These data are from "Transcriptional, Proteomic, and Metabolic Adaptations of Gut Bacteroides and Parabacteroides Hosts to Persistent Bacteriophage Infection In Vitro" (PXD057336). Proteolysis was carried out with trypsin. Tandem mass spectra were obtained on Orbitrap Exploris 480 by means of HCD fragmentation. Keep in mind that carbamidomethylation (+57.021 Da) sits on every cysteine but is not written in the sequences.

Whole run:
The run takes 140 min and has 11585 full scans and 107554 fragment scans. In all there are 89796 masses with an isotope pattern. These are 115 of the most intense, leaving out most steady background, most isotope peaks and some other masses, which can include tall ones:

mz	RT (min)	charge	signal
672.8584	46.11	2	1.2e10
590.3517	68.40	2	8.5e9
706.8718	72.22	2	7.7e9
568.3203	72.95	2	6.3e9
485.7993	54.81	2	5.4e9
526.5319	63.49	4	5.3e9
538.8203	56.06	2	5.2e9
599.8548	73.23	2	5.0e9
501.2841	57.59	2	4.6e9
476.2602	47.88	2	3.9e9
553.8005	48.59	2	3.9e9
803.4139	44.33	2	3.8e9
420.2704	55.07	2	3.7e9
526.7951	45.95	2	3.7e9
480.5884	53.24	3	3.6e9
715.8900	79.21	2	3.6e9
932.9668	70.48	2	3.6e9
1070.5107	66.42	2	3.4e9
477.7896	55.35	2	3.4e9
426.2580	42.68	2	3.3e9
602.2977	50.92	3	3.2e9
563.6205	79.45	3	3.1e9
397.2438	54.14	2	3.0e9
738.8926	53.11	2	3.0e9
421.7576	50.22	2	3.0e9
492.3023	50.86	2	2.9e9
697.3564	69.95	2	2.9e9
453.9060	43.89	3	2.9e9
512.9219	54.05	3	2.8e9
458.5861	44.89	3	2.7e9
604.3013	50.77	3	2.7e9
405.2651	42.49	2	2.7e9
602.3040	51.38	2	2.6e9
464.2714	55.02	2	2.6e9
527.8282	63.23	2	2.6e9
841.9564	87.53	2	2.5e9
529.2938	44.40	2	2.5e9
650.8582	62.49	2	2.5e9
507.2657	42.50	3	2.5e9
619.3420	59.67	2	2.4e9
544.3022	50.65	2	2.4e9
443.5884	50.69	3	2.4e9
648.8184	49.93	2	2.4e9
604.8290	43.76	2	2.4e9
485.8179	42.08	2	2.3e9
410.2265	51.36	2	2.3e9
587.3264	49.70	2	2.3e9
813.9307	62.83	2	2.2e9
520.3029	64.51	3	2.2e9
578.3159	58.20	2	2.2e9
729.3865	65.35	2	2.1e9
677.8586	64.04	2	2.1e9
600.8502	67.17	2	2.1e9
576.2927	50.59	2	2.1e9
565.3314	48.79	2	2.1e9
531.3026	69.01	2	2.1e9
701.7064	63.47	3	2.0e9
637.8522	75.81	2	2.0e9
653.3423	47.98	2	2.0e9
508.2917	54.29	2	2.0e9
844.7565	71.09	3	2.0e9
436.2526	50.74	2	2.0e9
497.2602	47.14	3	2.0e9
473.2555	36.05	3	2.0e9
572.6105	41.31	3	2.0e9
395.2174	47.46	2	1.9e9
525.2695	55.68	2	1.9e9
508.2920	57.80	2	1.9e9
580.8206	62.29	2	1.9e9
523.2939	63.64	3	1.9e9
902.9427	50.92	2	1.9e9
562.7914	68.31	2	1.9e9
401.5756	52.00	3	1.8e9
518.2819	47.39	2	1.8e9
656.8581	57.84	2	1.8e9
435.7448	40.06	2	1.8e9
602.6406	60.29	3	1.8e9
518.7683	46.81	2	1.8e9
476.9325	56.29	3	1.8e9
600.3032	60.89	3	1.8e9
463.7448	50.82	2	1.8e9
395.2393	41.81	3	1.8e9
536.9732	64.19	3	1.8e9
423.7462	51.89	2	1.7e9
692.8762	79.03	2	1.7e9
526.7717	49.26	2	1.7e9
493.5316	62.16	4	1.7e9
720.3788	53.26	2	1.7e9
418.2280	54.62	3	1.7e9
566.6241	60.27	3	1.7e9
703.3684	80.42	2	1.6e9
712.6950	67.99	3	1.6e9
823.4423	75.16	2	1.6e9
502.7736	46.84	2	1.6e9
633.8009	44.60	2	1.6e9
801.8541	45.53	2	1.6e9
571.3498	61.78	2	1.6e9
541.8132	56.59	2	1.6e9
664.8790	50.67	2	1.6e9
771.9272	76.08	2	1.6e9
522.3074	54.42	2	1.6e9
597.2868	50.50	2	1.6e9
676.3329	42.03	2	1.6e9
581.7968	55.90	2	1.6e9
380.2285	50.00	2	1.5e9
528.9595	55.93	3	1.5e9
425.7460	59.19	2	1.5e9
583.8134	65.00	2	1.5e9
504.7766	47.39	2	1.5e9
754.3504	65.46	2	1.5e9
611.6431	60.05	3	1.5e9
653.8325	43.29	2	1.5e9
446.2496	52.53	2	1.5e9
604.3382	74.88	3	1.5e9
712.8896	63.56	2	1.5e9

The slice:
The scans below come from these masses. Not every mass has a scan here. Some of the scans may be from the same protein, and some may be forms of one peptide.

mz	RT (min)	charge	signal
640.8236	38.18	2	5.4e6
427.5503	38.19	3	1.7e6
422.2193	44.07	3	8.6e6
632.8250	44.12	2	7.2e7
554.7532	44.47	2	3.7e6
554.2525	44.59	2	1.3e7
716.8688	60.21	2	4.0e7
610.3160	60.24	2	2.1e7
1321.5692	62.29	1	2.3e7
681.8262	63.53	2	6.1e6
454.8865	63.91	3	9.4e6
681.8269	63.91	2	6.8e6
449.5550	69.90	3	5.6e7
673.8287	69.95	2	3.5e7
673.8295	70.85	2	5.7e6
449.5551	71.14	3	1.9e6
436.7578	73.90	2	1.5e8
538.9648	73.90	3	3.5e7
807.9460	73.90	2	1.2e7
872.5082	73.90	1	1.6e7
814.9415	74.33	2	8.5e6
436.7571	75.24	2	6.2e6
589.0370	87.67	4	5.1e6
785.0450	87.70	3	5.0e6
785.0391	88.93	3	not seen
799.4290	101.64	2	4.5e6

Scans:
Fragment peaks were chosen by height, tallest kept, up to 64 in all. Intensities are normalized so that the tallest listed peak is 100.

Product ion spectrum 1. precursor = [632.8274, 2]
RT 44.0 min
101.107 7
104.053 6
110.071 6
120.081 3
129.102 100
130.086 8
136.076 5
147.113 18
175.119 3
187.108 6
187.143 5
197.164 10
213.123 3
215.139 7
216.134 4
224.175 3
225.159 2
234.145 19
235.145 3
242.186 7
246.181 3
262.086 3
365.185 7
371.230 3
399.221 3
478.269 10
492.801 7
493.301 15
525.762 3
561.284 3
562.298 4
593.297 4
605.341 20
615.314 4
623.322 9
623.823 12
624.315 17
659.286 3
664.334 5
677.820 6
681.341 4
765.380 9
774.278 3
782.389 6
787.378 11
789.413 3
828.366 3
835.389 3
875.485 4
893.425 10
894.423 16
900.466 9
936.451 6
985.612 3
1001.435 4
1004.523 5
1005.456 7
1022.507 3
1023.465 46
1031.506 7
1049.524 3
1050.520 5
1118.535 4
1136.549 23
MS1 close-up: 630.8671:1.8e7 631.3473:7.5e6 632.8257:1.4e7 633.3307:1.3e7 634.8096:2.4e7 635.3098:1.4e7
Sequence: KIEETADLMSK (near certain)
Source protein: ATP synthase subunit alpha (atpA, A0A6N2U709, Bacteroides intestinalis)
Fragment annotation: a1 (101.107) | imm M (104.053) | y1-H2O (129.102) | y1-NH3 (130.086) | y1 (147.113) | y2-H2O (216.134) | b2-H2O (224.175) | b2-NH3 (225.159) | y2 (234.145) | b2 (242.186) | y3 (365.185) | b3 (371.230) | y4 (478.269) | y5 (593.297) | precursor-H2O^2+ (623.823) | precursor-NH3^2+ (624.315) | y6 (664.334) | y7 (765.380) | b7 (787.378) | y8 (894.423) | b8 (900.466) | y9-H2O (1005.456) | y9 (1023.465) | b9 (1031.506) | b10 (1118.535) | y10 (1136.549)

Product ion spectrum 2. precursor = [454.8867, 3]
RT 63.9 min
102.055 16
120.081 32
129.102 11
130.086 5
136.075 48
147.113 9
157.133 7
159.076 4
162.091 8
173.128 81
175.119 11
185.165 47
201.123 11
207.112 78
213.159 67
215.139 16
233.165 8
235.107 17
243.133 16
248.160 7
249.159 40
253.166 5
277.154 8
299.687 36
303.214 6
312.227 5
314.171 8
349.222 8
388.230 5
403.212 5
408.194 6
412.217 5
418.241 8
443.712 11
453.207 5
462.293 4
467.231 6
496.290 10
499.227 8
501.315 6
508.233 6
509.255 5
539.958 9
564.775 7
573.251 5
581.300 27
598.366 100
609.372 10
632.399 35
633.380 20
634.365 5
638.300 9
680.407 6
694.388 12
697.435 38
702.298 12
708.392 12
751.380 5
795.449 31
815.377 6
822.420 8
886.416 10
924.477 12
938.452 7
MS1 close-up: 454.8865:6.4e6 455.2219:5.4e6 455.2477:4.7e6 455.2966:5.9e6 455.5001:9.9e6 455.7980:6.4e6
Sequence: SFLEALEM[Oxidation]NHR (near certain)
Source protein: ATP synthase subunit alpha (atpA, A0A6N2U709, Bacteroides intestinalis)
Fragment annotation: imm E (102.055) | imm F (120.081) | y1 (175.119) | a2 (207.112) | b2 (235.107) | internal-LEA (314.171) | y6^2+ (408.194) | y7^2+ (443.712) | y8-H2O^2+ (499.227) | y8^2+ (508.233) | y4-CH4SO (509.255) | y9^2+ (564.775) | y4 (573.251) | y5-CH4SO (638.300) | y5 (702.298) | y6-CH4SO (751.380) | y6 (815.377) | y7-CH4SO (822.420) | y7 (886.416)
Another precursor seems to contribute: VIVPLVNR, charge 2, m/z 455.30; its peaks: b2 (213.159) | b3 (312.227) | y3 (388.230) | y4 (501.315) | y5 (598.366) | y6 (697.435)

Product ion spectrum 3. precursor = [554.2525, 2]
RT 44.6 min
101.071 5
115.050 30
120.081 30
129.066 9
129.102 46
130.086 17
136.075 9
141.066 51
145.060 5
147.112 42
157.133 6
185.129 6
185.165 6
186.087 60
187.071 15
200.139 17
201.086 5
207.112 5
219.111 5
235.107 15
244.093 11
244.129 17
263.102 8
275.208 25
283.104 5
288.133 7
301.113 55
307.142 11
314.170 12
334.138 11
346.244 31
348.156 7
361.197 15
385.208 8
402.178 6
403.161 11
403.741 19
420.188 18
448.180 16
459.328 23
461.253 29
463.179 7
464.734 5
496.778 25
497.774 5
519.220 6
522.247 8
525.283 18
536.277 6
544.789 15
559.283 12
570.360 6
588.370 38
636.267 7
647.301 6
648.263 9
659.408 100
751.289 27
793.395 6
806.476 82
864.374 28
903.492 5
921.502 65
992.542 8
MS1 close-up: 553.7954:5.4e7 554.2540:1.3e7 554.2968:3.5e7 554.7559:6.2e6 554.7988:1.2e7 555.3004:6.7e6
Sequence: SGVIDDDVCK (very likely)
Source protein: ATP synthase subunit alpha (atpA, A0A6N2U709, Bacteroides intestinalis)
Fragment annotation: y1-H2O (129.102) | y1-NH3 (130.086) | b2 (145.060) | y1 (147.112) | b3 (244.129) | y2 (307.142) | y5 (636.267) | y6 (751.289) | y7 (864.374)
Another precursor seems to contribute: GGADFAEIAKK, charge 2, m/z 553.79; its peaks: b2 (115.050) | b3 (186.087) | y2 (275.208) | b4 (301.113) | y3 (346.244) | b5 (448.180) | y4 (459.328) | b6 (519.220) | y5 (588.370) | b7 (648.263) | y6 (659.408) | y7 (806.476) | y8 (921.502) | y9 (992.542)

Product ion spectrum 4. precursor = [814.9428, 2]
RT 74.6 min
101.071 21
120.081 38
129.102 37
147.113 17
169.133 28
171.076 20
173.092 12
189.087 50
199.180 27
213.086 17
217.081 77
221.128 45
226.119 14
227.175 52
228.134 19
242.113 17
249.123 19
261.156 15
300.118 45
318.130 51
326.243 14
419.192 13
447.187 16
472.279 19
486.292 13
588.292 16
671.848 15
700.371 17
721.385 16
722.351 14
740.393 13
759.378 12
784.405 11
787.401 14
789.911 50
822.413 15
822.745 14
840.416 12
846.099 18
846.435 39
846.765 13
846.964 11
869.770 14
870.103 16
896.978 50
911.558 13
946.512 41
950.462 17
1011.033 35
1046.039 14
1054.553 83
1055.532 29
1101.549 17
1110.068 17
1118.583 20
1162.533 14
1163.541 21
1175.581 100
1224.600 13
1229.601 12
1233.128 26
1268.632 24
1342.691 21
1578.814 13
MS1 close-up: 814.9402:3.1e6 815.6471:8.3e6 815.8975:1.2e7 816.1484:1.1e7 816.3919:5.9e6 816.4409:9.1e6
Sequence: LLVQPQYSPMPVEK (near certain)
Source protein: ATP synthase subunit alpha (atpA, A0A6N2U709, Bacteroides intestinalis)
Fragment annotation: imm Q (101.071) | y1-H2O (129.102) | y1 (147.113) | a2 (199.180) | b2 (227.175) | b3 (326.243) | y4 (472.279) | y10^2+ (588.292) | y6 (700.371) | y7 (787.401) | y8 (950.462) | y10 (1175.581)
Another precursor seems to contribute: SETFSTAADNQSEVTIHVLQGERPMAAQNK, charge 4, m/z 815.65; its peaks: b2 (217.081) | y2 (261.156) | b3 (318.130) | y7 (759.378) | y10 (1101.549) | y11 (1229.601) | y12 (1342.691) | y14 (1578.814)

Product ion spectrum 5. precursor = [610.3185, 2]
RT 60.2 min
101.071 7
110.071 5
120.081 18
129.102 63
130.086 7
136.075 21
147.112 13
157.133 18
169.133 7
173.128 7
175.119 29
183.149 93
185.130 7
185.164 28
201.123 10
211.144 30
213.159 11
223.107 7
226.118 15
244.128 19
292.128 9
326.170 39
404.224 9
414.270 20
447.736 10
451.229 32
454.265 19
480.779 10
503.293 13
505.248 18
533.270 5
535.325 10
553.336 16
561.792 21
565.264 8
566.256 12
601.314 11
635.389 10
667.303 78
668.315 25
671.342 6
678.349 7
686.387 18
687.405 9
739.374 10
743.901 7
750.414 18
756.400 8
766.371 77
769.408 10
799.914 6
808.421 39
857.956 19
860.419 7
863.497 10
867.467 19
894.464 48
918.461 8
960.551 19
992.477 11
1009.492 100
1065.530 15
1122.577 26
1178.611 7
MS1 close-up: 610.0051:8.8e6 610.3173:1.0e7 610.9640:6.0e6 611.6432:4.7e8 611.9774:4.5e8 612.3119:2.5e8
Sequence: PLDKVTDFER (near certain)
Source protein: ATP synthase subunit alpha (atpA, A0A6N2U709, Bacteroides intestinalis)
Fragment annotation: imm F (120.081) | internal-VT-CO (173.128) | y1 (175.119) | a2 (183.149) | internal-VT (201.123) | b2 (211.144) | internal-DK (244.128) | b3 (326.170) | y7^2+ (447.736) | y3 (451.229) | b4 (454.265) | y8^2+ (505.248) | b5-H2O (535.325) | b5 (553.336) | y9^2+ (561.792) | y4 (566.256) | precursor-H2O^2+ (601.314) | y5 (667.303) | y6 (766.371) | b7 (769.408) | y7 (894.464) | y8 (1009.492) | y9 (1122.577)

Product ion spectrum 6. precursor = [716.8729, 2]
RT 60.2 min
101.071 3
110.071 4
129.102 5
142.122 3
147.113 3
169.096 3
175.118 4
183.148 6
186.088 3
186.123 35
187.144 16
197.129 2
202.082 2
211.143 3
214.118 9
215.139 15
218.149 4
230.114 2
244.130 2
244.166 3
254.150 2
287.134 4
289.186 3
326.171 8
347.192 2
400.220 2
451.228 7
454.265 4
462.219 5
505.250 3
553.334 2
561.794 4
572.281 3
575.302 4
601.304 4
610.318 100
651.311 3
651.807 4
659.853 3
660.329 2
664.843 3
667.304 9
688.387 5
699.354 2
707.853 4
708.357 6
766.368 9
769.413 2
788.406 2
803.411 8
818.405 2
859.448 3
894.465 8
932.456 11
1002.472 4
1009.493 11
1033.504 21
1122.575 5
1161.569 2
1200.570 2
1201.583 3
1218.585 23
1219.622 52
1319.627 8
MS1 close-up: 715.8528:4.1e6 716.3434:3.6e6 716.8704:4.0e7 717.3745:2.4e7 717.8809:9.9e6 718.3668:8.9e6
Compared with scan 5, the neutral mass is about 213.11 Da heavier. The two peak together, so the shorter may have broken off the longer in the ion source. The peaks in common include that scan's y3, y5, y6, y7, y8, y8^2+, y9 and y9^2+.
Sequence: NVPLDKVTDFER (near certain)
Source protein: ATP synthase subunit alpha (atpA, A0A6N2U709, Bacteroides intestinalis)
Fragment annotation: y1 (175.118) | internal-PL-CO (183.148) | a2 (186.123) | internal-VP (197.129) | internal-PL (211.143) | b2 (214.118) | internal-DK (244.130) | y2-NH3 (287.134) | internal-PLD (326.171) | y3 (451.228) | internal-PLDK (454.265) | y8^2+ (505.250) | internal-PLDKV (553.334) | y9^2+ (561.794) | y10^2+ (610.318) | y11^2+ (659.853) | y5 (667.304) | precursor-NH3^2+ (708.357) | y6 (766.368) | y7 (894.465) | y8 (1009.493) | y9 (1122.575) | y10 (1219.622)
Another precursor seems to contribute: ITGQTEDLLDEAK, charge 2, m/z 716.86; its peaks: y1 (147.113) | b2 (215.139) | y2 (218.149) | y3 (347.192) | b4 (400.220) | y4 (462.219) | y5 (575.302) | y6 (688.387) | y7 (803.411) | y8 (932.456) | y9 (1033.504) | y11 (1218.585) | y12 (1319.627)

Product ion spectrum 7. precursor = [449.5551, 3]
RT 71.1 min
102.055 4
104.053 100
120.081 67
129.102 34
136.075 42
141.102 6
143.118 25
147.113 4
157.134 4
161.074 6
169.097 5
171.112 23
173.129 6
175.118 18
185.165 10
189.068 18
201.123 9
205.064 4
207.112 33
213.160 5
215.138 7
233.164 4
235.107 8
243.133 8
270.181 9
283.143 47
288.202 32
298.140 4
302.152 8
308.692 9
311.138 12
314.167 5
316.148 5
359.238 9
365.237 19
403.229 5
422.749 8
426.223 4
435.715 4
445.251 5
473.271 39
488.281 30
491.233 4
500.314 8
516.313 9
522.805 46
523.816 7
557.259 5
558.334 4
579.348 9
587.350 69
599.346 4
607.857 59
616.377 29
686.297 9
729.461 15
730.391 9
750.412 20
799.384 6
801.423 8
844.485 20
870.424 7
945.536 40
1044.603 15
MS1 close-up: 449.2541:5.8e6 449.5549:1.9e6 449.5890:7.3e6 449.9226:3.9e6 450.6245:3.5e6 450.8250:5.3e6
Against scan 2, this peptide measures about 15.99 Da lighter. The peaks in common include scan 2's b2 and y1. Shifted by that mass, divided by the ion's charge: that scan's y4 to 557.259, y5 to 686.297, y6 to 799.384, y7 to 870.424, y7^2+ to 435.715.
Sequence: SFLEALEMNHR (near certain)
Source protein: ATP synthase subunit alpha (atpA, A0A6N2U709, Bacteroides intestinalis)
Fragment annotation: imm E (102.055) | imm M (104.053) | imm F (120.081) | y1 (175.118) | a2 (207.112) | b2 (235.107) | internal-LEA (314.167) | y3 (426.223) | y7^2+ (435.715) | y8-H2O^2+ (491.233) | y4 (557.259) | y5 (686.297) | y6 (799.384) | y7 (870.424)
Another precursor seems to contribute: MGIVTDIKEALR, charge 3, m/z 449.25; its peaks: b2 (189.068) | y2 (288.202) | b3 (302.152) | y3 (359.238) | y4 (488.281) | y5 (616.377) | y6 (729.461) | y7 (844.485) | y8 (945.536) | y9 (1044.603)

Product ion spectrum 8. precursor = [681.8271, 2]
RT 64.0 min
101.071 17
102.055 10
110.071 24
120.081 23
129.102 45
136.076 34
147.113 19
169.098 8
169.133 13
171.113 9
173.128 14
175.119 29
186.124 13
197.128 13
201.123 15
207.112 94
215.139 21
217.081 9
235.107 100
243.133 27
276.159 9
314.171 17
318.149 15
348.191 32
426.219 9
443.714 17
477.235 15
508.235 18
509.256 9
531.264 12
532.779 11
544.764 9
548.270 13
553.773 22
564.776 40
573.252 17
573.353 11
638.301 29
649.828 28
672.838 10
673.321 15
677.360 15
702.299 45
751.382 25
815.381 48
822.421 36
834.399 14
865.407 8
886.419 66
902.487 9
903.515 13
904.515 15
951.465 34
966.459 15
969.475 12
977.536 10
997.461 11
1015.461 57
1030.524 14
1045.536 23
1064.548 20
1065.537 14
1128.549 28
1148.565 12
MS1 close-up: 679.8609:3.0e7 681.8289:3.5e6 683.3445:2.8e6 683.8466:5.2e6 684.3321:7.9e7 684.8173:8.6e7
The same neutral mass as scan 2, in a different charge state and at about the same time. Shared peaks include scan 2's y1, y4, y5, y6, y7, y7^2+, y8^2+ and y9^2+.
Sequence: SFLEALEM[Oxidation]NHR (near certain)
Source protein: ATP synthase subunit alpha (atpA, A0A6N2U709, Bacteroides intestinalis)
Fragment annotation: imm E (102.055) | imm H (110.071) | imm F (120.081) | y1 (175.119) | a2 (207.112) | internal-LE-CO (215.139) | b2 (235.107) | internal-LE (243.133) | internal-LEA (314.171) | b3 (348.191) | y3 (426.219) | y7^2+ (443.714) | b4 (477.235) | y8^2+ (508.235) | y4-CH4SO (509.256) | y9-CH4SO^2+ (532.779) | b5 (548.270) | y9^2+ (564.776) | y4 (573.252) | y5-CH4SO (638.301) | precursor-CH4SO^2+ (649.828) | y5 (702.299) | y6-CH4SO (751.382) | y6 (815.381) | y7-CH4SO (822.421) | y7 (886.419) | y8-CH4SO (951.465) | y8 (1015.461) | y9-CH4SO (1064.548) | y9 (1128.549)

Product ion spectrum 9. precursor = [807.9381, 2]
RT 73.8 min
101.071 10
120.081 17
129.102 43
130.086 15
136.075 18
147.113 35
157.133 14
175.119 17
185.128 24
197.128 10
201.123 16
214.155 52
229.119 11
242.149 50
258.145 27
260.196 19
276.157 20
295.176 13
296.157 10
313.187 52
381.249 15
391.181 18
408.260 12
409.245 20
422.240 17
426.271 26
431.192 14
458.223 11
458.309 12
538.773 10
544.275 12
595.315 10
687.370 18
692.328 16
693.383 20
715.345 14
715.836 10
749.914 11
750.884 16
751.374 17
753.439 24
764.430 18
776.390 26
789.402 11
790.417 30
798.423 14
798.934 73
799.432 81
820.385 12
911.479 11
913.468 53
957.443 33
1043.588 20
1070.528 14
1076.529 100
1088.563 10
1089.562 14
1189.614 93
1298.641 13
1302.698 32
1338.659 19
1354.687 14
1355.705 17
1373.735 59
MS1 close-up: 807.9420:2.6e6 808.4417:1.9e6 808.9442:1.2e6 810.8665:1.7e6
Sequence: QIAILYCGTHGLLR (near certain)
Source protein: ATP synthase subunit alpha (atpA, A0A6N2U709, Bacteroides intestinalis)
Fragment annotation: a1 (101.071) | imm Y (136.075) | y1 (175.119) | a2 (214.155) | b2 (242.149) | b3-H2O (295.176) | b3-NH3 (296.157) | b3 (313.187) | b4-H2O (408.260) | b4-NH3 (409.245) | b4 (426.271) | y4 (458.309) | y9^2+ (538.773) | y10^2+ (595.315) | y12^2+ (687.370) | y7 (753.439) | precursor-H2O^2+ (798.934) | precursor-NH3^2+ (799.432) | y8 (913.468) | y9 (1076.529) | y10 (1189.614) | y11 (1302.698) | y12 (1373.735)
Another precursor seems to contribute: IAMDLLHQGMIDEK, charge 2, m/z 807.40; its peaks: y1 (147.113) | b2 (185.128) | y2 (276.157) | y3 (391.181) | y6 (692.328) | y7 (820.385) | y8 (957.443) | y9 (1070.528) | y11 (1298.641) | b12 (1338.659)

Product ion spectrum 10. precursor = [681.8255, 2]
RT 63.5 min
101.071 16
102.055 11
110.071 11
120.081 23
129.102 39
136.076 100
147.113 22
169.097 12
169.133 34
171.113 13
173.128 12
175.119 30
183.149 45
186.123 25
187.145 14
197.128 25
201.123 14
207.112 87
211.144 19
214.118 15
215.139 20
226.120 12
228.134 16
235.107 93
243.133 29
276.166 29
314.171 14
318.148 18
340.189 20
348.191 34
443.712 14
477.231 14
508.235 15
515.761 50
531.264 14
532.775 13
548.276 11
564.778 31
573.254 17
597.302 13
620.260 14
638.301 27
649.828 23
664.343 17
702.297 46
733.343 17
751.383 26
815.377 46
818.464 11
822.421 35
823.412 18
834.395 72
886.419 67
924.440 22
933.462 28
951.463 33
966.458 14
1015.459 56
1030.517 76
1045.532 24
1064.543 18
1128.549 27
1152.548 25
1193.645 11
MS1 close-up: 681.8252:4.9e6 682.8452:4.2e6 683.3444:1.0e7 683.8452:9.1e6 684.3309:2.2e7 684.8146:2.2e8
The same neutral mass as scan 2, at another charge and at about the same time. Recurring here: scan 2's y1, y4, y5, y6, y7, y7^2+, y8^2+ and y9^2+.
Sequence: SFLEALEM[Oxidation]NHR (near certain)
Source protein: ATP synthase subunit alpha (atpA, A0A6N2U709, Bacteroides intestinalis)
Fragment annotation: imm E (102.055) | imm H (110.071) | imm F (120.081) | y1 (175.119) | a2 (207.112) | b2 (235.107) | internal-LEA (314.171) | b3 (348.191) | y7^2+ (443.712) | b4 (477.231) | y8^2+ (508.235) | y9-CH4SO^2+ (532.775) | b5 (548.276) | y9^2+ (564.778) | y4 (573.254) | y5-CH4SO (638.301) | precursor-CH4SO^2+ (649.828) | y5 (702.297) | y6-CH4SO (751.383) | y6 (815.377) | y7-CH4SO (822.421) | y7 (886.419) | y8-CH4SO (951.463) | y8 (1015.459) | y9-CH4SO (1064.543) | y9 (1128.549)
Another precursor seems to contribute: LGYPVTIDNDTR, charge 2, m/z 682.35; its peaks: b2 (171.113) | y2 (276.166) | y5 (620.260) | y6 (733.343) | y7 (834.395) | y8 (933.462) | y9 (1030.517)

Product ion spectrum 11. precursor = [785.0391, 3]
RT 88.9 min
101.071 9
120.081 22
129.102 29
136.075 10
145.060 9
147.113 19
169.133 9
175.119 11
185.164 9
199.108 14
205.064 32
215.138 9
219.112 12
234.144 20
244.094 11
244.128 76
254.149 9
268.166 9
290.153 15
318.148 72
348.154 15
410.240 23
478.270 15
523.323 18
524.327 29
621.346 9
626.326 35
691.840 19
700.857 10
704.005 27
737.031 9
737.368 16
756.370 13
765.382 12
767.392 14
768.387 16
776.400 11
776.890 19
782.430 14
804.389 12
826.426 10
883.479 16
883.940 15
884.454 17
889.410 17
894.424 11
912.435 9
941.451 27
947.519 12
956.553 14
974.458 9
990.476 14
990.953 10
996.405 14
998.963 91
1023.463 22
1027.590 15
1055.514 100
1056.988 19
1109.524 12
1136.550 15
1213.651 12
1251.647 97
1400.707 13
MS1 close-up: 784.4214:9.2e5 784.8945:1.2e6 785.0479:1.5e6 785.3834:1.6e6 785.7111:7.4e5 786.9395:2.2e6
Against scan 1, the neutral mass is about 1088.46 Da heavier. Recurring here: that scan's y1, y2, y4, y7, y8, y9 and y10.
Sequence: SGVIDDDVCKKIEETADLMSK (very likely)
Source protein: ATP synthase subunit alpha (atpA, A0A6N2U709, Bacteroides intestinalis)
Fragment annotation: y1-H2O (129.102) | b2 (145.060) | y1 (147.113) | y2 (234.144) | b3 (244.128) | y4 (478.270) | y18^3+ (704.005) | y19^3+ (737.031) | y19^3+ M+1 (737.368) | y7 (765.382) | y13^2+ (776.890) | y14^2+ (826.426) | y15^2+ (883.940) | y8 (894.424) | y16^2+ (941.451) | y17^2+ (998.963) | y9 (1023.463) | y18^2+ (1055.514) | y10 (1136.550)

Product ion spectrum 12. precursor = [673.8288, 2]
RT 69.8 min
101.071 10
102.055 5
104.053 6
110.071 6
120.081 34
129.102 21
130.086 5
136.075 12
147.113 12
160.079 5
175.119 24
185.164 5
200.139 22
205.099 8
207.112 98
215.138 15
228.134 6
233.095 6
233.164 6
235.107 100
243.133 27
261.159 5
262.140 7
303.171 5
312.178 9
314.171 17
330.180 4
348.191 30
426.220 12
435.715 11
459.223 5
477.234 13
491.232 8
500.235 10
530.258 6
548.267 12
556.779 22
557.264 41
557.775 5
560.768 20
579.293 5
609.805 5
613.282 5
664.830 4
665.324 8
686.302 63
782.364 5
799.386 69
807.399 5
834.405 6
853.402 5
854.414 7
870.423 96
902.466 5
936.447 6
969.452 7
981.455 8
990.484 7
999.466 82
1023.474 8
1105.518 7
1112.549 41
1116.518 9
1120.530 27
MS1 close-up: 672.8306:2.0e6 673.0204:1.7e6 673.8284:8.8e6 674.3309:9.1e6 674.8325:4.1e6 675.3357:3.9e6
The same neutral mass as scan 7, in a different charge state. Recurring here: scan 7's b2, y1, y3, y4, y5, y6, y7 and y7^2+.
Sequence: SFLEALEMNHR (near certain)
Source protein: ATP synthase subunit alpha (atpA, A0A6N2U709, Bacteroides intestinalis)
Fragment annotation: imm E (102.055) | imm M (104.053) | imm H (110.071) | imm F (120.081) | y1 (175.119) | a2 (207.112) | internal-LE-CO (215.138) | internal-FL-CO (233.164) | b2 (235.107) | internal-LE (243.133) | internal-FL (261.159) | y2 (312.178) | internal-LEA (314.171) | b3-H2O (330.180) | b3 (348.191) | y3 (426.220) | y7^2+ (435.715) | b4-H2O (459.223) | b4 (477.234) | y8-H2O^2+ (491.232) | y8^2+ (500.235) | b5-H2O (530.258) | b5 (548.267) | y9^2+ (556.779) | y4 (557.264) | y5 (686.302) | y6-NH3 (782.364) | y6 (799.386) | y7-NH3 (853.402) | y7 (870.423) | y8-H2O (981.455) | y8 (999.466) | y9 (1112.549)

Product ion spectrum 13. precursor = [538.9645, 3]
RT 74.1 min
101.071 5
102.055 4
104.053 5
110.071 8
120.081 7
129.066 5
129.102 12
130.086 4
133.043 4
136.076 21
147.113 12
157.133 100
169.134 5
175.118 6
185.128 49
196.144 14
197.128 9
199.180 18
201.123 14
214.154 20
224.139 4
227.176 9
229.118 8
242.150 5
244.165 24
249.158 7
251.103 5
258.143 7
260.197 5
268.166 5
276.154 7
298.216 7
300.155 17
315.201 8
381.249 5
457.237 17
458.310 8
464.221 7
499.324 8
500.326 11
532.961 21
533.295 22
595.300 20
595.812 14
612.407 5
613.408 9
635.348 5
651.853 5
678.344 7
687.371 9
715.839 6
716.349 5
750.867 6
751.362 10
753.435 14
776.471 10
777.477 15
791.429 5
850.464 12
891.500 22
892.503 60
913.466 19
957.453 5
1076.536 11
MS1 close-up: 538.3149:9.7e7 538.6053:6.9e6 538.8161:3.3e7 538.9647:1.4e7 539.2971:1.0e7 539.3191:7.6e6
The same neutral mass as scan 9, in a different charge state and at about the same time. The peaks in common include that scan's b2, y1, y4, y7, y8, y9 and y12^2+.
Sequence: QIAILYCGTHGLLR (near certain)
Source protein: ATP synthase subunit alpha (atpA, A0A6N2U709, Bacteroides intestinalis)
Fragment annotation: a1 (101.071) | imm H (110.071) | imm C(cam) (133.043) | imm Y (136.076) | y1 (175.118) | a2 (214.154) | b2-H2O (224.139) | b2 (242.150) | y8^2+ (457.237) | y4 (458.310) | precursor-H2O^3+ (532.961) | precursor-NH3^3+ (533.295) | y11^2+ (651.853) | y12^2+ (687.371) | y7 (753.435) | y8 (913.466) | y9 (1076.536)
Another precursor seems to contribute: ALDYIALAPK, charge 2, m/z 537.81; its peaks: y1 (147.113) | b2 (185.128) | y2 (244.165) | b3 (300.155) | y3 (315.201) | y5 (499.324) | y6 (612.407)

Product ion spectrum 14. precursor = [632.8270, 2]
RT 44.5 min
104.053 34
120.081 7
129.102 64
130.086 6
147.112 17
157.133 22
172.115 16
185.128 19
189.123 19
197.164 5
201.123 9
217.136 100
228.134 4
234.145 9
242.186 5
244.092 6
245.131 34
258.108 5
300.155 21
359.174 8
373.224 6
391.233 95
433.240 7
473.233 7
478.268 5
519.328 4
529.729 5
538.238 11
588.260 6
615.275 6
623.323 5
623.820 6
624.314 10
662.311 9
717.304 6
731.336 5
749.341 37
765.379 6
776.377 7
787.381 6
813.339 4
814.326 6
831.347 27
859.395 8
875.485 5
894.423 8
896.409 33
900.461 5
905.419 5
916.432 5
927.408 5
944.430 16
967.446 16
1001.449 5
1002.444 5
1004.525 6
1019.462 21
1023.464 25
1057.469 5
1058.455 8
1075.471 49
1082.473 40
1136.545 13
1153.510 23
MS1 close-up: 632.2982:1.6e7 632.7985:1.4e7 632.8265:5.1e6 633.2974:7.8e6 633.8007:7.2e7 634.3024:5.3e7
The same precursor as scan 1 and at about the same time. Recurring here: scan 1's b8, y1, y2, y4, y7, y8, y9 and y10.
Sequence: KIEETADLMSK (near certain)
Source protein: ATP synthase subunit alpha (atpA, A0A6N2U709, Bacteroides intestinalis)
Fragment annotation: imm M (104.053) | y1-H2O (129.102) | y1-NH3 (130.086) | y1 (147.112) | y2 (234.145) | b2 (242.186) | y4 (478.268) | precursor-H2O^2+ (623.820) | precursor-NH3^2+ (624.314) | y7 (765.379) | b7 (787.381) | y8 (894.423) | b8 (900.461) | y9 (1023.464) | y10 (1136.545)
Another precursor seems to contribute: MLNEDKQTDIG, charge 2, m/z 632.30; its peaks: y2 (189.123) | b2 (245.131) | b3 (359.174) | b6 (731.336) | y7 (776.377) | b7 (859.395) | y8 (905.419) | y9 (1019.462) | b9 (1075.471)

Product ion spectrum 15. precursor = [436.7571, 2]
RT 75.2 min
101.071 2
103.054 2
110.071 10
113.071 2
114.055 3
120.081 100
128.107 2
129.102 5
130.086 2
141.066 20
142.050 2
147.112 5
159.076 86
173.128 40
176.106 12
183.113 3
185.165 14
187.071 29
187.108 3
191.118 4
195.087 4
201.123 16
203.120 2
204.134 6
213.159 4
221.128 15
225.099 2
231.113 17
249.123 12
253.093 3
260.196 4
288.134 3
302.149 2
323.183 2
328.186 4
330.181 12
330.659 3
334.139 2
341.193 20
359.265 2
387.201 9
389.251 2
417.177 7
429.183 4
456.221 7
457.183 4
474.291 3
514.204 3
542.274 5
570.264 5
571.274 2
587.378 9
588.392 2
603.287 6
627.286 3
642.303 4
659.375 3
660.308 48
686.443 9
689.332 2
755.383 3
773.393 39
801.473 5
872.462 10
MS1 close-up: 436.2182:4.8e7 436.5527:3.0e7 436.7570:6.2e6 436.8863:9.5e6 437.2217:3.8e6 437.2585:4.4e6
Sequence: ADVLDVLK (very likely); else ADVIDVIK (long shot)
Mass alone cannot separate the I and L versions.
Source protein: ATP synthase subunit alpha (atpA, A0A6N2U709, Bacteroides intestinalis)
Fragment annotation, assuming the first: y1-H2O (129.102) | y1-NH3 (130.086) | y1 (147.112) | a2 (159.076) | b2 (187.071) | y2 (260.196) | internal-DVL (328.186) | y3 (359.265) | y4 (474.291) | y5 (587.378) | y6 (686.443) | y7 (801.473)
Another precursor seems to contribute: DAFTVLGFDHGK, charge 3, m/z 436.22; its peaks: y2 (204.134) | b3 (334.139) | y3 (341.193) | y4 (456.221) | y5 (603.287) | y6 (660.308) | y7 (773.393) | y8 (872.462)

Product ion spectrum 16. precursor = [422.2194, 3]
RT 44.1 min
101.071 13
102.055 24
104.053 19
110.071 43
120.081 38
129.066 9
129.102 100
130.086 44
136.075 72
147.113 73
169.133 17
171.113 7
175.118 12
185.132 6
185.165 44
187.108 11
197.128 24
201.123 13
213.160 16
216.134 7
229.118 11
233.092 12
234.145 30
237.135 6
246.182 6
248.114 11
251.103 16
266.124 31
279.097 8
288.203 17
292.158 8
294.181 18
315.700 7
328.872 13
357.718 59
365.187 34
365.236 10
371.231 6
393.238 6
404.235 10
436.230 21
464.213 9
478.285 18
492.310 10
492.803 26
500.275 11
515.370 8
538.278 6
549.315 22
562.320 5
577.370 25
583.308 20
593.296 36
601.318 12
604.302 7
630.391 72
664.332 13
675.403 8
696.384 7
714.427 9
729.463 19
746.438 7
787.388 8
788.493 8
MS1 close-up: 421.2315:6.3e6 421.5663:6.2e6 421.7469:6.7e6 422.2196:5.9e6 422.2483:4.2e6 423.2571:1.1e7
The same neutral mass as scan 14, in a different charge state and at about the same time. Recurring here: that scan's b7, y1 and y2.
Sequence: KIEETADLMSK (near certain)
Source protein: ATP synthase subunit alpha (atpA, A0A6N2U709, Bacteroides intestinalis)
Fragment annotation: imm E (102.055) | imm M (104.053) | y1-H2O (129.102) | y1-NH3 (130.086) | y1 (147.113) | y2-H2O (216.134) | y2 (234.145) | b5-H2O^2+ (292.158) | y3 (365.187) | b3 (371.231) | b4 (500.275) | b5-H2O (583.308) | y5 (593.296) | b5 (601.318) | y6 (664.332) | b7 (787.388)
Another precursor seems to contribute: GAHVALFK, charge 2, m/z 421.75; its peaks: b2 (129.066) | b3 (266.124) | y2 (294.181) | b5 (436.230) | b6 (549.315) | y5 (577.370) | b7 (696.384) | y6 (714.427)

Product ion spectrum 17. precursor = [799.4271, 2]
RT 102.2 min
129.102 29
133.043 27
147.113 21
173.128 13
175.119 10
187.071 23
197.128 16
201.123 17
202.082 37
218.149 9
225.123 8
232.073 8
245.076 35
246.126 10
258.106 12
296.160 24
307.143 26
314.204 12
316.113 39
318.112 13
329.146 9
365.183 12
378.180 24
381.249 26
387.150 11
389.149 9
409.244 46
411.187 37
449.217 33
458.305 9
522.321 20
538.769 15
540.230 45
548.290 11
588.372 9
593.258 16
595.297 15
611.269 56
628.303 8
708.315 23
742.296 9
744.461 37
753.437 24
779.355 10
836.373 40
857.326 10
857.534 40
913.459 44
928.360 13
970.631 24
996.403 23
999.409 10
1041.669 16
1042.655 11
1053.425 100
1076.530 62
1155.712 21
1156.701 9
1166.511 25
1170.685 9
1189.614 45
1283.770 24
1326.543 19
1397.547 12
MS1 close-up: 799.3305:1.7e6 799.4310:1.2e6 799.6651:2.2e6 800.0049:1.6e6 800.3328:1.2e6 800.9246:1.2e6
Compared with scan 9, this peptide measures about 17.02 Da lighter. Recurring here: that scan's y1, y4, y7, y8, y9, y9^2+ and y10. Moved by the same mass: scan 9's b2 to 225.123, b3 to 296.160, b4 to 409.244.
Sequence: [Gln->pyro-Glu]-QIAILYCGTHGLLR (near certain)
Source protein: ATP synthase subunit alpha (atpA, A0A6N2U709, Bacteroides intestinalis)
Fragment annotation: imm C(cam) (133.043) | y1 (175.119) | a2 (197.128) | b2 (225.123) | b3 (296.160) | a4 (381.249) | b4 (409.244) | y4 (458.305) | y9^2+ (538.769) | y7 (753.437) | y8 (913.459) | y9 (1076.530) | y10 (1189.614)
Another precursor seems to contribute: SNLGANAILGVSLAVAK, charge 2, m/z 799.47; its peaks: y1 (147.113) | b2 (202.082) | y2 (218.149) | y6 (588.372) | b7 (628.303) | y8 (744.461) | y10 (970.631) | y11 (1041.669) | y12 (1155.712) | y14 (1283.770)

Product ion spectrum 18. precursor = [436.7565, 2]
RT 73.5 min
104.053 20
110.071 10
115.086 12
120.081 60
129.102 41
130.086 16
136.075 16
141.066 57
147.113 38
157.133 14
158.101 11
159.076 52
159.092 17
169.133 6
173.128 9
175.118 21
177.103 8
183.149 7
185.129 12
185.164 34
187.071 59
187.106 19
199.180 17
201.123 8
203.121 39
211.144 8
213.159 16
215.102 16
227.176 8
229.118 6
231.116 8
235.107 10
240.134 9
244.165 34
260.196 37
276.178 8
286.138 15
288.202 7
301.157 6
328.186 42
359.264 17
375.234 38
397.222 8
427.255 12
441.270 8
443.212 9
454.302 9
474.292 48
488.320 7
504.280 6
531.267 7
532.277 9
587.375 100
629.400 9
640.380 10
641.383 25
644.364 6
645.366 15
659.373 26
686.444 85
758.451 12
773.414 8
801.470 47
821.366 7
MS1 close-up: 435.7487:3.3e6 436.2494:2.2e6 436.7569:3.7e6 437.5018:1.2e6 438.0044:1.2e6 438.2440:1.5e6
Same precursor as scan 15, but 2 min earlier. Shared peaks include scan 15's b2, y1, y2, y3, y4, y5, y6 and y7.
Sequence: ADVLDVLK (very likely); else ADVIDVIK (long shot)
Mass alone cannot separate the I and L versions.
Source protein: ATP synthase subunit alpha (atpA, A0A6N2U709, Bacteroides intestinalis)
Fragment annotation, assuming the first: y1-H2O (129.102) | y1-NH3 (130.086) | y1 (147.113) | a2 (159.076) | b2 (187.071) | y2 (260.196) | b3 (286.138) | internal-DVL (328.186) | y3 (359.264) | internal-VLDV (427.255) | internal-LDVL (441.270) | internal-DVLD (443.212) | y4 (474.292) | y5 (587.375) | y6 (686.444) | y7 (801.470)

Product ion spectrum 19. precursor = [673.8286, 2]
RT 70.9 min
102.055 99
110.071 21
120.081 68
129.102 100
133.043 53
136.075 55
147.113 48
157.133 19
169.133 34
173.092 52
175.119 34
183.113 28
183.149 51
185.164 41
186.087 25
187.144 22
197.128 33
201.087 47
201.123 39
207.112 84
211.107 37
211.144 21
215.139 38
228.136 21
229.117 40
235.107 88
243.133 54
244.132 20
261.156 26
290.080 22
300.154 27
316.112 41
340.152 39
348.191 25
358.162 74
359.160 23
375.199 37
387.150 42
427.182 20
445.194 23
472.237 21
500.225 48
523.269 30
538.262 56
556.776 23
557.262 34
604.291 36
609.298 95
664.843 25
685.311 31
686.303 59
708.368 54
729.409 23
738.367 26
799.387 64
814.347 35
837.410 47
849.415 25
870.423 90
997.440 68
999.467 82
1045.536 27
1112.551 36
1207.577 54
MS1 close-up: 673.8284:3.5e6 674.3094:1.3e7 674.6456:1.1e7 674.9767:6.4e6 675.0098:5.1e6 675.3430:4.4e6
The same precursor as scan 12. Shared peaks include scan 12's y1, y4, y5, y6, y7, y8, y9 and y9^2+.
Sequence: SFLEALEMNHR (near certain)
Source protein: ATP synthase subunit alpha (atpA, A0A6N2U709, Bacteroides intestinalis)
Fragment annotation: imm E (102.055) | imm H (110.071) | imm F (120.081) | y1 (175.119) | a2 (207.112) | b2 (235.107) | b3 (348.191) | y9^2+ (556.776) | y4 (557.262) | y5 (686.303) | y6 (799.387) | y7 (870.423) | y8 (999.467) | y9 (1112.551)
Another precursor seems to contribute: AEDAINAEPLCEVAYNNK, charge 3, m/z 674.31; its peaks: y1 (147.113) | b2 (201.087) | y2 (261.156) | b3 (316.112) | y3 (375.199) | b4 (387.150) | y4 (538.262) | y5 (609.298) | b7 (685.311) | y6 (708.368) | y7 (837.410) | y8 (997.440) | y10 (1207.577)

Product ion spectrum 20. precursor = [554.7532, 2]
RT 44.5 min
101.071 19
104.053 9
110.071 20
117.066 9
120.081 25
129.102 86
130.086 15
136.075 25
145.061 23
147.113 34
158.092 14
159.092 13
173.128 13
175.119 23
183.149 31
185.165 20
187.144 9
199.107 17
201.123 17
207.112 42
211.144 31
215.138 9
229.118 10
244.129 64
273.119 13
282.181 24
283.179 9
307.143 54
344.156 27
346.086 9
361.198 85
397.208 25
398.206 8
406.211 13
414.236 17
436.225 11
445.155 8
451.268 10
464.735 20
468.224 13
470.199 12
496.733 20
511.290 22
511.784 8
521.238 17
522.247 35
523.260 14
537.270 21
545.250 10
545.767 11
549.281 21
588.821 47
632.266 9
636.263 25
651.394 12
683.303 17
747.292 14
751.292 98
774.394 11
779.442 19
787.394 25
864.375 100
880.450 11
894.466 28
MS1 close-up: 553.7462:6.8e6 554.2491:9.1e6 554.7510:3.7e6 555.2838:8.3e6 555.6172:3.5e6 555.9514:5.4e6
Sequence: SGVIDDDVCK selected as M+1 (near certain)
Source protein: ATP synthase subunit alpha (atpA, A0A6N2U709, Bacteroides intestinalis)
Fragment annotation: a2 (117.066) | y1-H2O (129.102) | y1-NH3 (130.086) | b2 (145.061) | y1 (147.113) | b3 (244.129) | y2 (307.143) | internal-DDD (346.086) | y3 (406.211) | internal-DDDV (445.155) | y4 (521.238) | precursor-H2O^2+ (545.250) | y5 (636.263) | y6 (751.292) | y7 (864.375)

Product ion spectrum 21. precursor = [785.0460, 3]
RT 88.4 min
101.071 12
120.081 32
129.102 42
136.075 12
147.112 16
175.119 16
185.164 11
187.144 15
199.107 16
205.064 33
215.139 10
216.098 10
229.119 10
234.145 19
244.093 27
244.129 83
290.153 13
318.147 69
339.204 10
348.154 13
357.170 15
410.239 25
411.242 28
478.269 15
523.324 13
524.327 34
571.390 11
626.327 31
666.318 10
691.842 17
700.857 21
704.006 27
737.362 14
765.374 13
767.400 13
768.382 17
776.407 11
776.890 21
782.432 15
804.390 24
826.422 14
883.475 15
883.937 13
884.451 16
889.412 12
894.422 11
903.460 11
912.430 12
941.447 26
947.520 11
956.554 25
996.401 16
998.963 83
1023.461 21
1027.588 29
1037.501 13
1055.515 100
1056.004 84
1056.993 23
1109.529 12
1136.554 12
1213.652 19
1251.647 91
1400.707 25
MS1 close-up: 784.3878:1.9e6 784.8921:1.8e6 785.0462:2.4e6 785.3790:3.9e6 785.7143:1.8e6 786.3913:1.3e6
The same precursor as scan 11. The peaks in common include that scan's y9, y10, y13^2+, y14^2+, y15^2+, y16^2+, y17^2+ and y18^3+.
Sequence: SGVIDDDVCKKIEETADLMSK (near certain)
Source protein: ATP synthase subunit alpha (atpA, A0A6N2U709, Bacteroides intestinalis)
Fragment annotation: y1-H2O (129.102) | y1 (147.112) | y2 (234.145) | b3 (244.129) | b4-H2O (339.204) | y4 (478.269) | y18^3+ (704.006) | y7 (765.374) | y13-NH3^2+ (768.382) | y13^2+ (776.890) | y14^2+ (826.422) | y15^2+ (883.937) | y8 (894.422) | y16^2+ (941.447) | y17^2+ (998.963) | y9 (1023.461) | y10 (1136.554)

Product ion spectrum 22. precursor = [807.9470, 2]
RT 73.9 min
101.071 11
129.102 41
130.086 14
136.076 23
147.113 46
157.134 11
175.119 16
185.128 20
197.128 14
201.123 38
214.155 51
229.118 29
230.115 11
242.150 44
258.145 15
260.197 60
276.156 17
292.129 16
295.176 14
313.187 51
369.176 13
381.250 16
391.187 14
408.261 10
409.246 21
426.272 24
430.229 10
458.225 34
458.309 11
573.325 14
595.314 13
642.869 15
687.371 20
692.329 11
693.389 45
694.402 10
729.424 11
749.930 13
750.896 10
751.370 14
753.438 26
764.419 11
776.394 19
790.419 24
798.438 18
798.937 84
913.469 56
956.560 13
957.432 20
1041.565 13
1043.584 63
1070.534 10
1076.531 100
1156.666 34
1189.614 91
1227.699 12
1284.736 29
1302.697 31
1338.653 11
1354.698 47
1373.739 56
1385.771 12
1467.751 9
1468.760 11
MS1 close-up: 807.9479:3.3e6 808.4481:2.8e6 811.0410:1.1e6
The same neutral mass as scan 13, in a different charge state and at about the same time. Recurring here: scan 13's b2, y1, y4, y7, y8, y9 and y12^2+.
Sequence: QIAILYCGTHGLLR (very likely)
Source protein: ATP synthase subunit alpha (atpA, A0A6N2U709, Bacteroides intestinalis)
Fragment annotation: a1 (101.071) | imm Y (136.076) | internal-IA-CO (157.134) | y1 (175.119) | internal-IA (185.128) | a2 (214.155) | b2 (242.150) | b3-H2O (295.176) | b3 (313.187) | b4-H2O (408.261) | b4-NH3 (409.246) | b4 (426.272) | y4 (458.309) | y10^2+ (595.314) | y12^2+ (687.371) | y7 (753.438) | precursor-H2O^2+ (798.937) | y8 (913.469) | y9 (1076.531) | y10 (1189.614) | y11 (1302.697) | y12 (1373.739)
Another precursor seems to contribute: DLTGAISNIRPTDLK, charge 2, m/z 807.45; its peaks: y1 (147.113) | b2 (229.118) | y2 (260.197) | b5 (458.225) | y5 (573.325) | y6 (729.424) | b10 (1041.565) | y9 (1043.584) | y10 (1156.666) | y11 (1227.699) | y12 (1284.736) | b13 (1354.698) | y13 (1385.771)

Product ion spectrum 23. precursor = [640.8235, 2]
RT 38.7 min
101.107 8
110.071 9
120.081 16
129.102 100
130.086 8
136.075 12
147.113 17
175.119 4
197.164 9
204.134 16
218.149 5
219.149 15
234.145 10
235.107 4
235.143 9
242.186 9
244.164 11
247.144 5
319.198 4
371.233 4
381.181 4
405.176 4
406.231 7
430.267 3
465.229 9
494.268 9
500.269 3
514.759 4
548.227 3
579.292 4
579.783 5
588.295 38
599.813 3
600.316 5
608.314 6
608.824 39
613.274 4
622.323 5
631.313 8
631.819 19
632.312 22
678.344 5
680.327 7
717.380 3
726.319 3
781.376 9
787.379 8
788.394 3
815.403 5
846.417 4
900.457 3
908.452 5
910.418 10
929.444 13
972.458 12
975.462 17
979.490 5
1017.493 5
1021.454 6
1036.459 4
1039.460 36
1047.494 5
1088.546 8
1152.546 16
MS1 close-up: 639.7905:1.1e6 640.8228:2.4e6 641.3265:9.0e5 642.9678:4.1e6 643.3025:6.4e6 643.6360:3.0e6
Relative to scan 1, the neutral mass is about 15.99 Da heavier. The peaks in common include that scan's b2, b3, b7, b8, y1 and y2. Shifted by that mass: that scan's b9 to 1047.494, y3 to 381.181, y4 to 494.268, y6 to 680.327, y7 to 781.376.
Sequence: KIEETADLM[Oxidation]SK (near certain)
Source protein: ATP synthase subunit alpha (atpA, A0A6N2U709, Bacteroides intestinalis)
Fragment annotation: a1 (101.107) | y1-H2O (129.102) | y1-NH3 (130.086) | y1 (147.113) | y2 (234.145) | b2 (242.186) | b3 (371.233) | y3 (381.181) | y4-CH4SO (430.267) | y4 (494.268) | b4 (500.269) | precursor-CH4SO^2+ (608.824) | precursor-H2O^2+ (631.819) | precursor-NH3^2+ (632.312) | y6 (680.327) | y7-CH4SO (717.380) | y7 (781.376) | b7 (787.379) | y8-CH4SO (846.417) | b8 (900.457) | y8 (910.418) | y9-CH4SO (975.462) | y9-H2O (1021.454) | y9 (1039.460) | b9 (1047.494) | y10-CH4SO (1088.546) | y10 (1152.546)

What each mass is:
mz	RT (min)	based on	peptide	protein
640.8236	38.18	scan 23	KIEETADLM[Oxidation]SK	atpA
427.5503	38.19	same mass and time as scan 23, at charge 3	KIEETADLM[Oxidation]SK	atpA
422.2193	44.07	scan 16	KIEETADLMSK	atpA
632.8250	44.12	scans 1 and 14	KIEETADLMSK	atpA
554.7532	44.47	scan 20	SGVIDDDVCK selected as M+1	atpA
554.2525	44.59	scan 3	SGVIDDDVCK	atpA
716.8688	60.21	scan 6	NVPLDKVTDFER	atpA
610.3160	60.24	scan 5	PLDKVTDFER	atpA
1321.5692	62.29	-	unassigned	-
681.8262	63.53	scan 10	SFLEALEM[Oxidation]NHR	atpA
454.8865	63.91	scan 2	SFLEALEM[Oxidation]NHR	atpA
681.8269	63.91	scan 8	SFLEALEM[Oxidation]NHR	atpA
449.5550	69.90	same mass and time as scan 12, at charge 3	SFLEALEMNHR	atpA
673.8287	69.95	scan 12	SFLEALEMNHR	atpA
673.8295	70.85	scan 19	SFLEALEMNHR	atpA
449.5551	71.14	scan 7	SFLEALEMNHR	atpA
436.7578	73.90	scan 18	ADVLDVLK	atpA
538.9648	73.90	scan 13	QIAILYCGTHGLLR	atpA
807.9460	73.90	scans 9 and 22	QIAILYCGTHGLLR	atpA
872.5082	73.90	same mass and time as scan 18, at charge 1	ADVLDVLK	atpA
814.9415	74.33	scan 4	LLVQPQYSPMPVEK	atpA
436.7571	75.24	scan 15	ADVLDVLK	atpA
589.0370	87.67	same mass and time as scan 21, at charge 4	SGVIDDDVCKKIEETADLMSK	atpA
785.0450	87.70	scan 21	SGVIDDDVCKKIEETADLMSK	atpA
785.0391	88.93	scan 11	SGVIDDDVCKKIEETADLMSK	atpA
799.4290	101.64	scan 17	[Gln->pyro-Glu]-QIAILYCGTHGLLR	atpA

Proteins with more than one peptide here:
- Scans 1, 2, 3, 4, 5, 6, 7, 8, 9, 10, 11, 12, 13, 14, 15, 16, 17, 18, 19, 20, 21, 22 and 23: 9 peptides of ATP synthase subunit alpha (atpA, A0A6N2U709, Bacteroides intestinalis). These scans cover residues 445-524 of its 528 residues.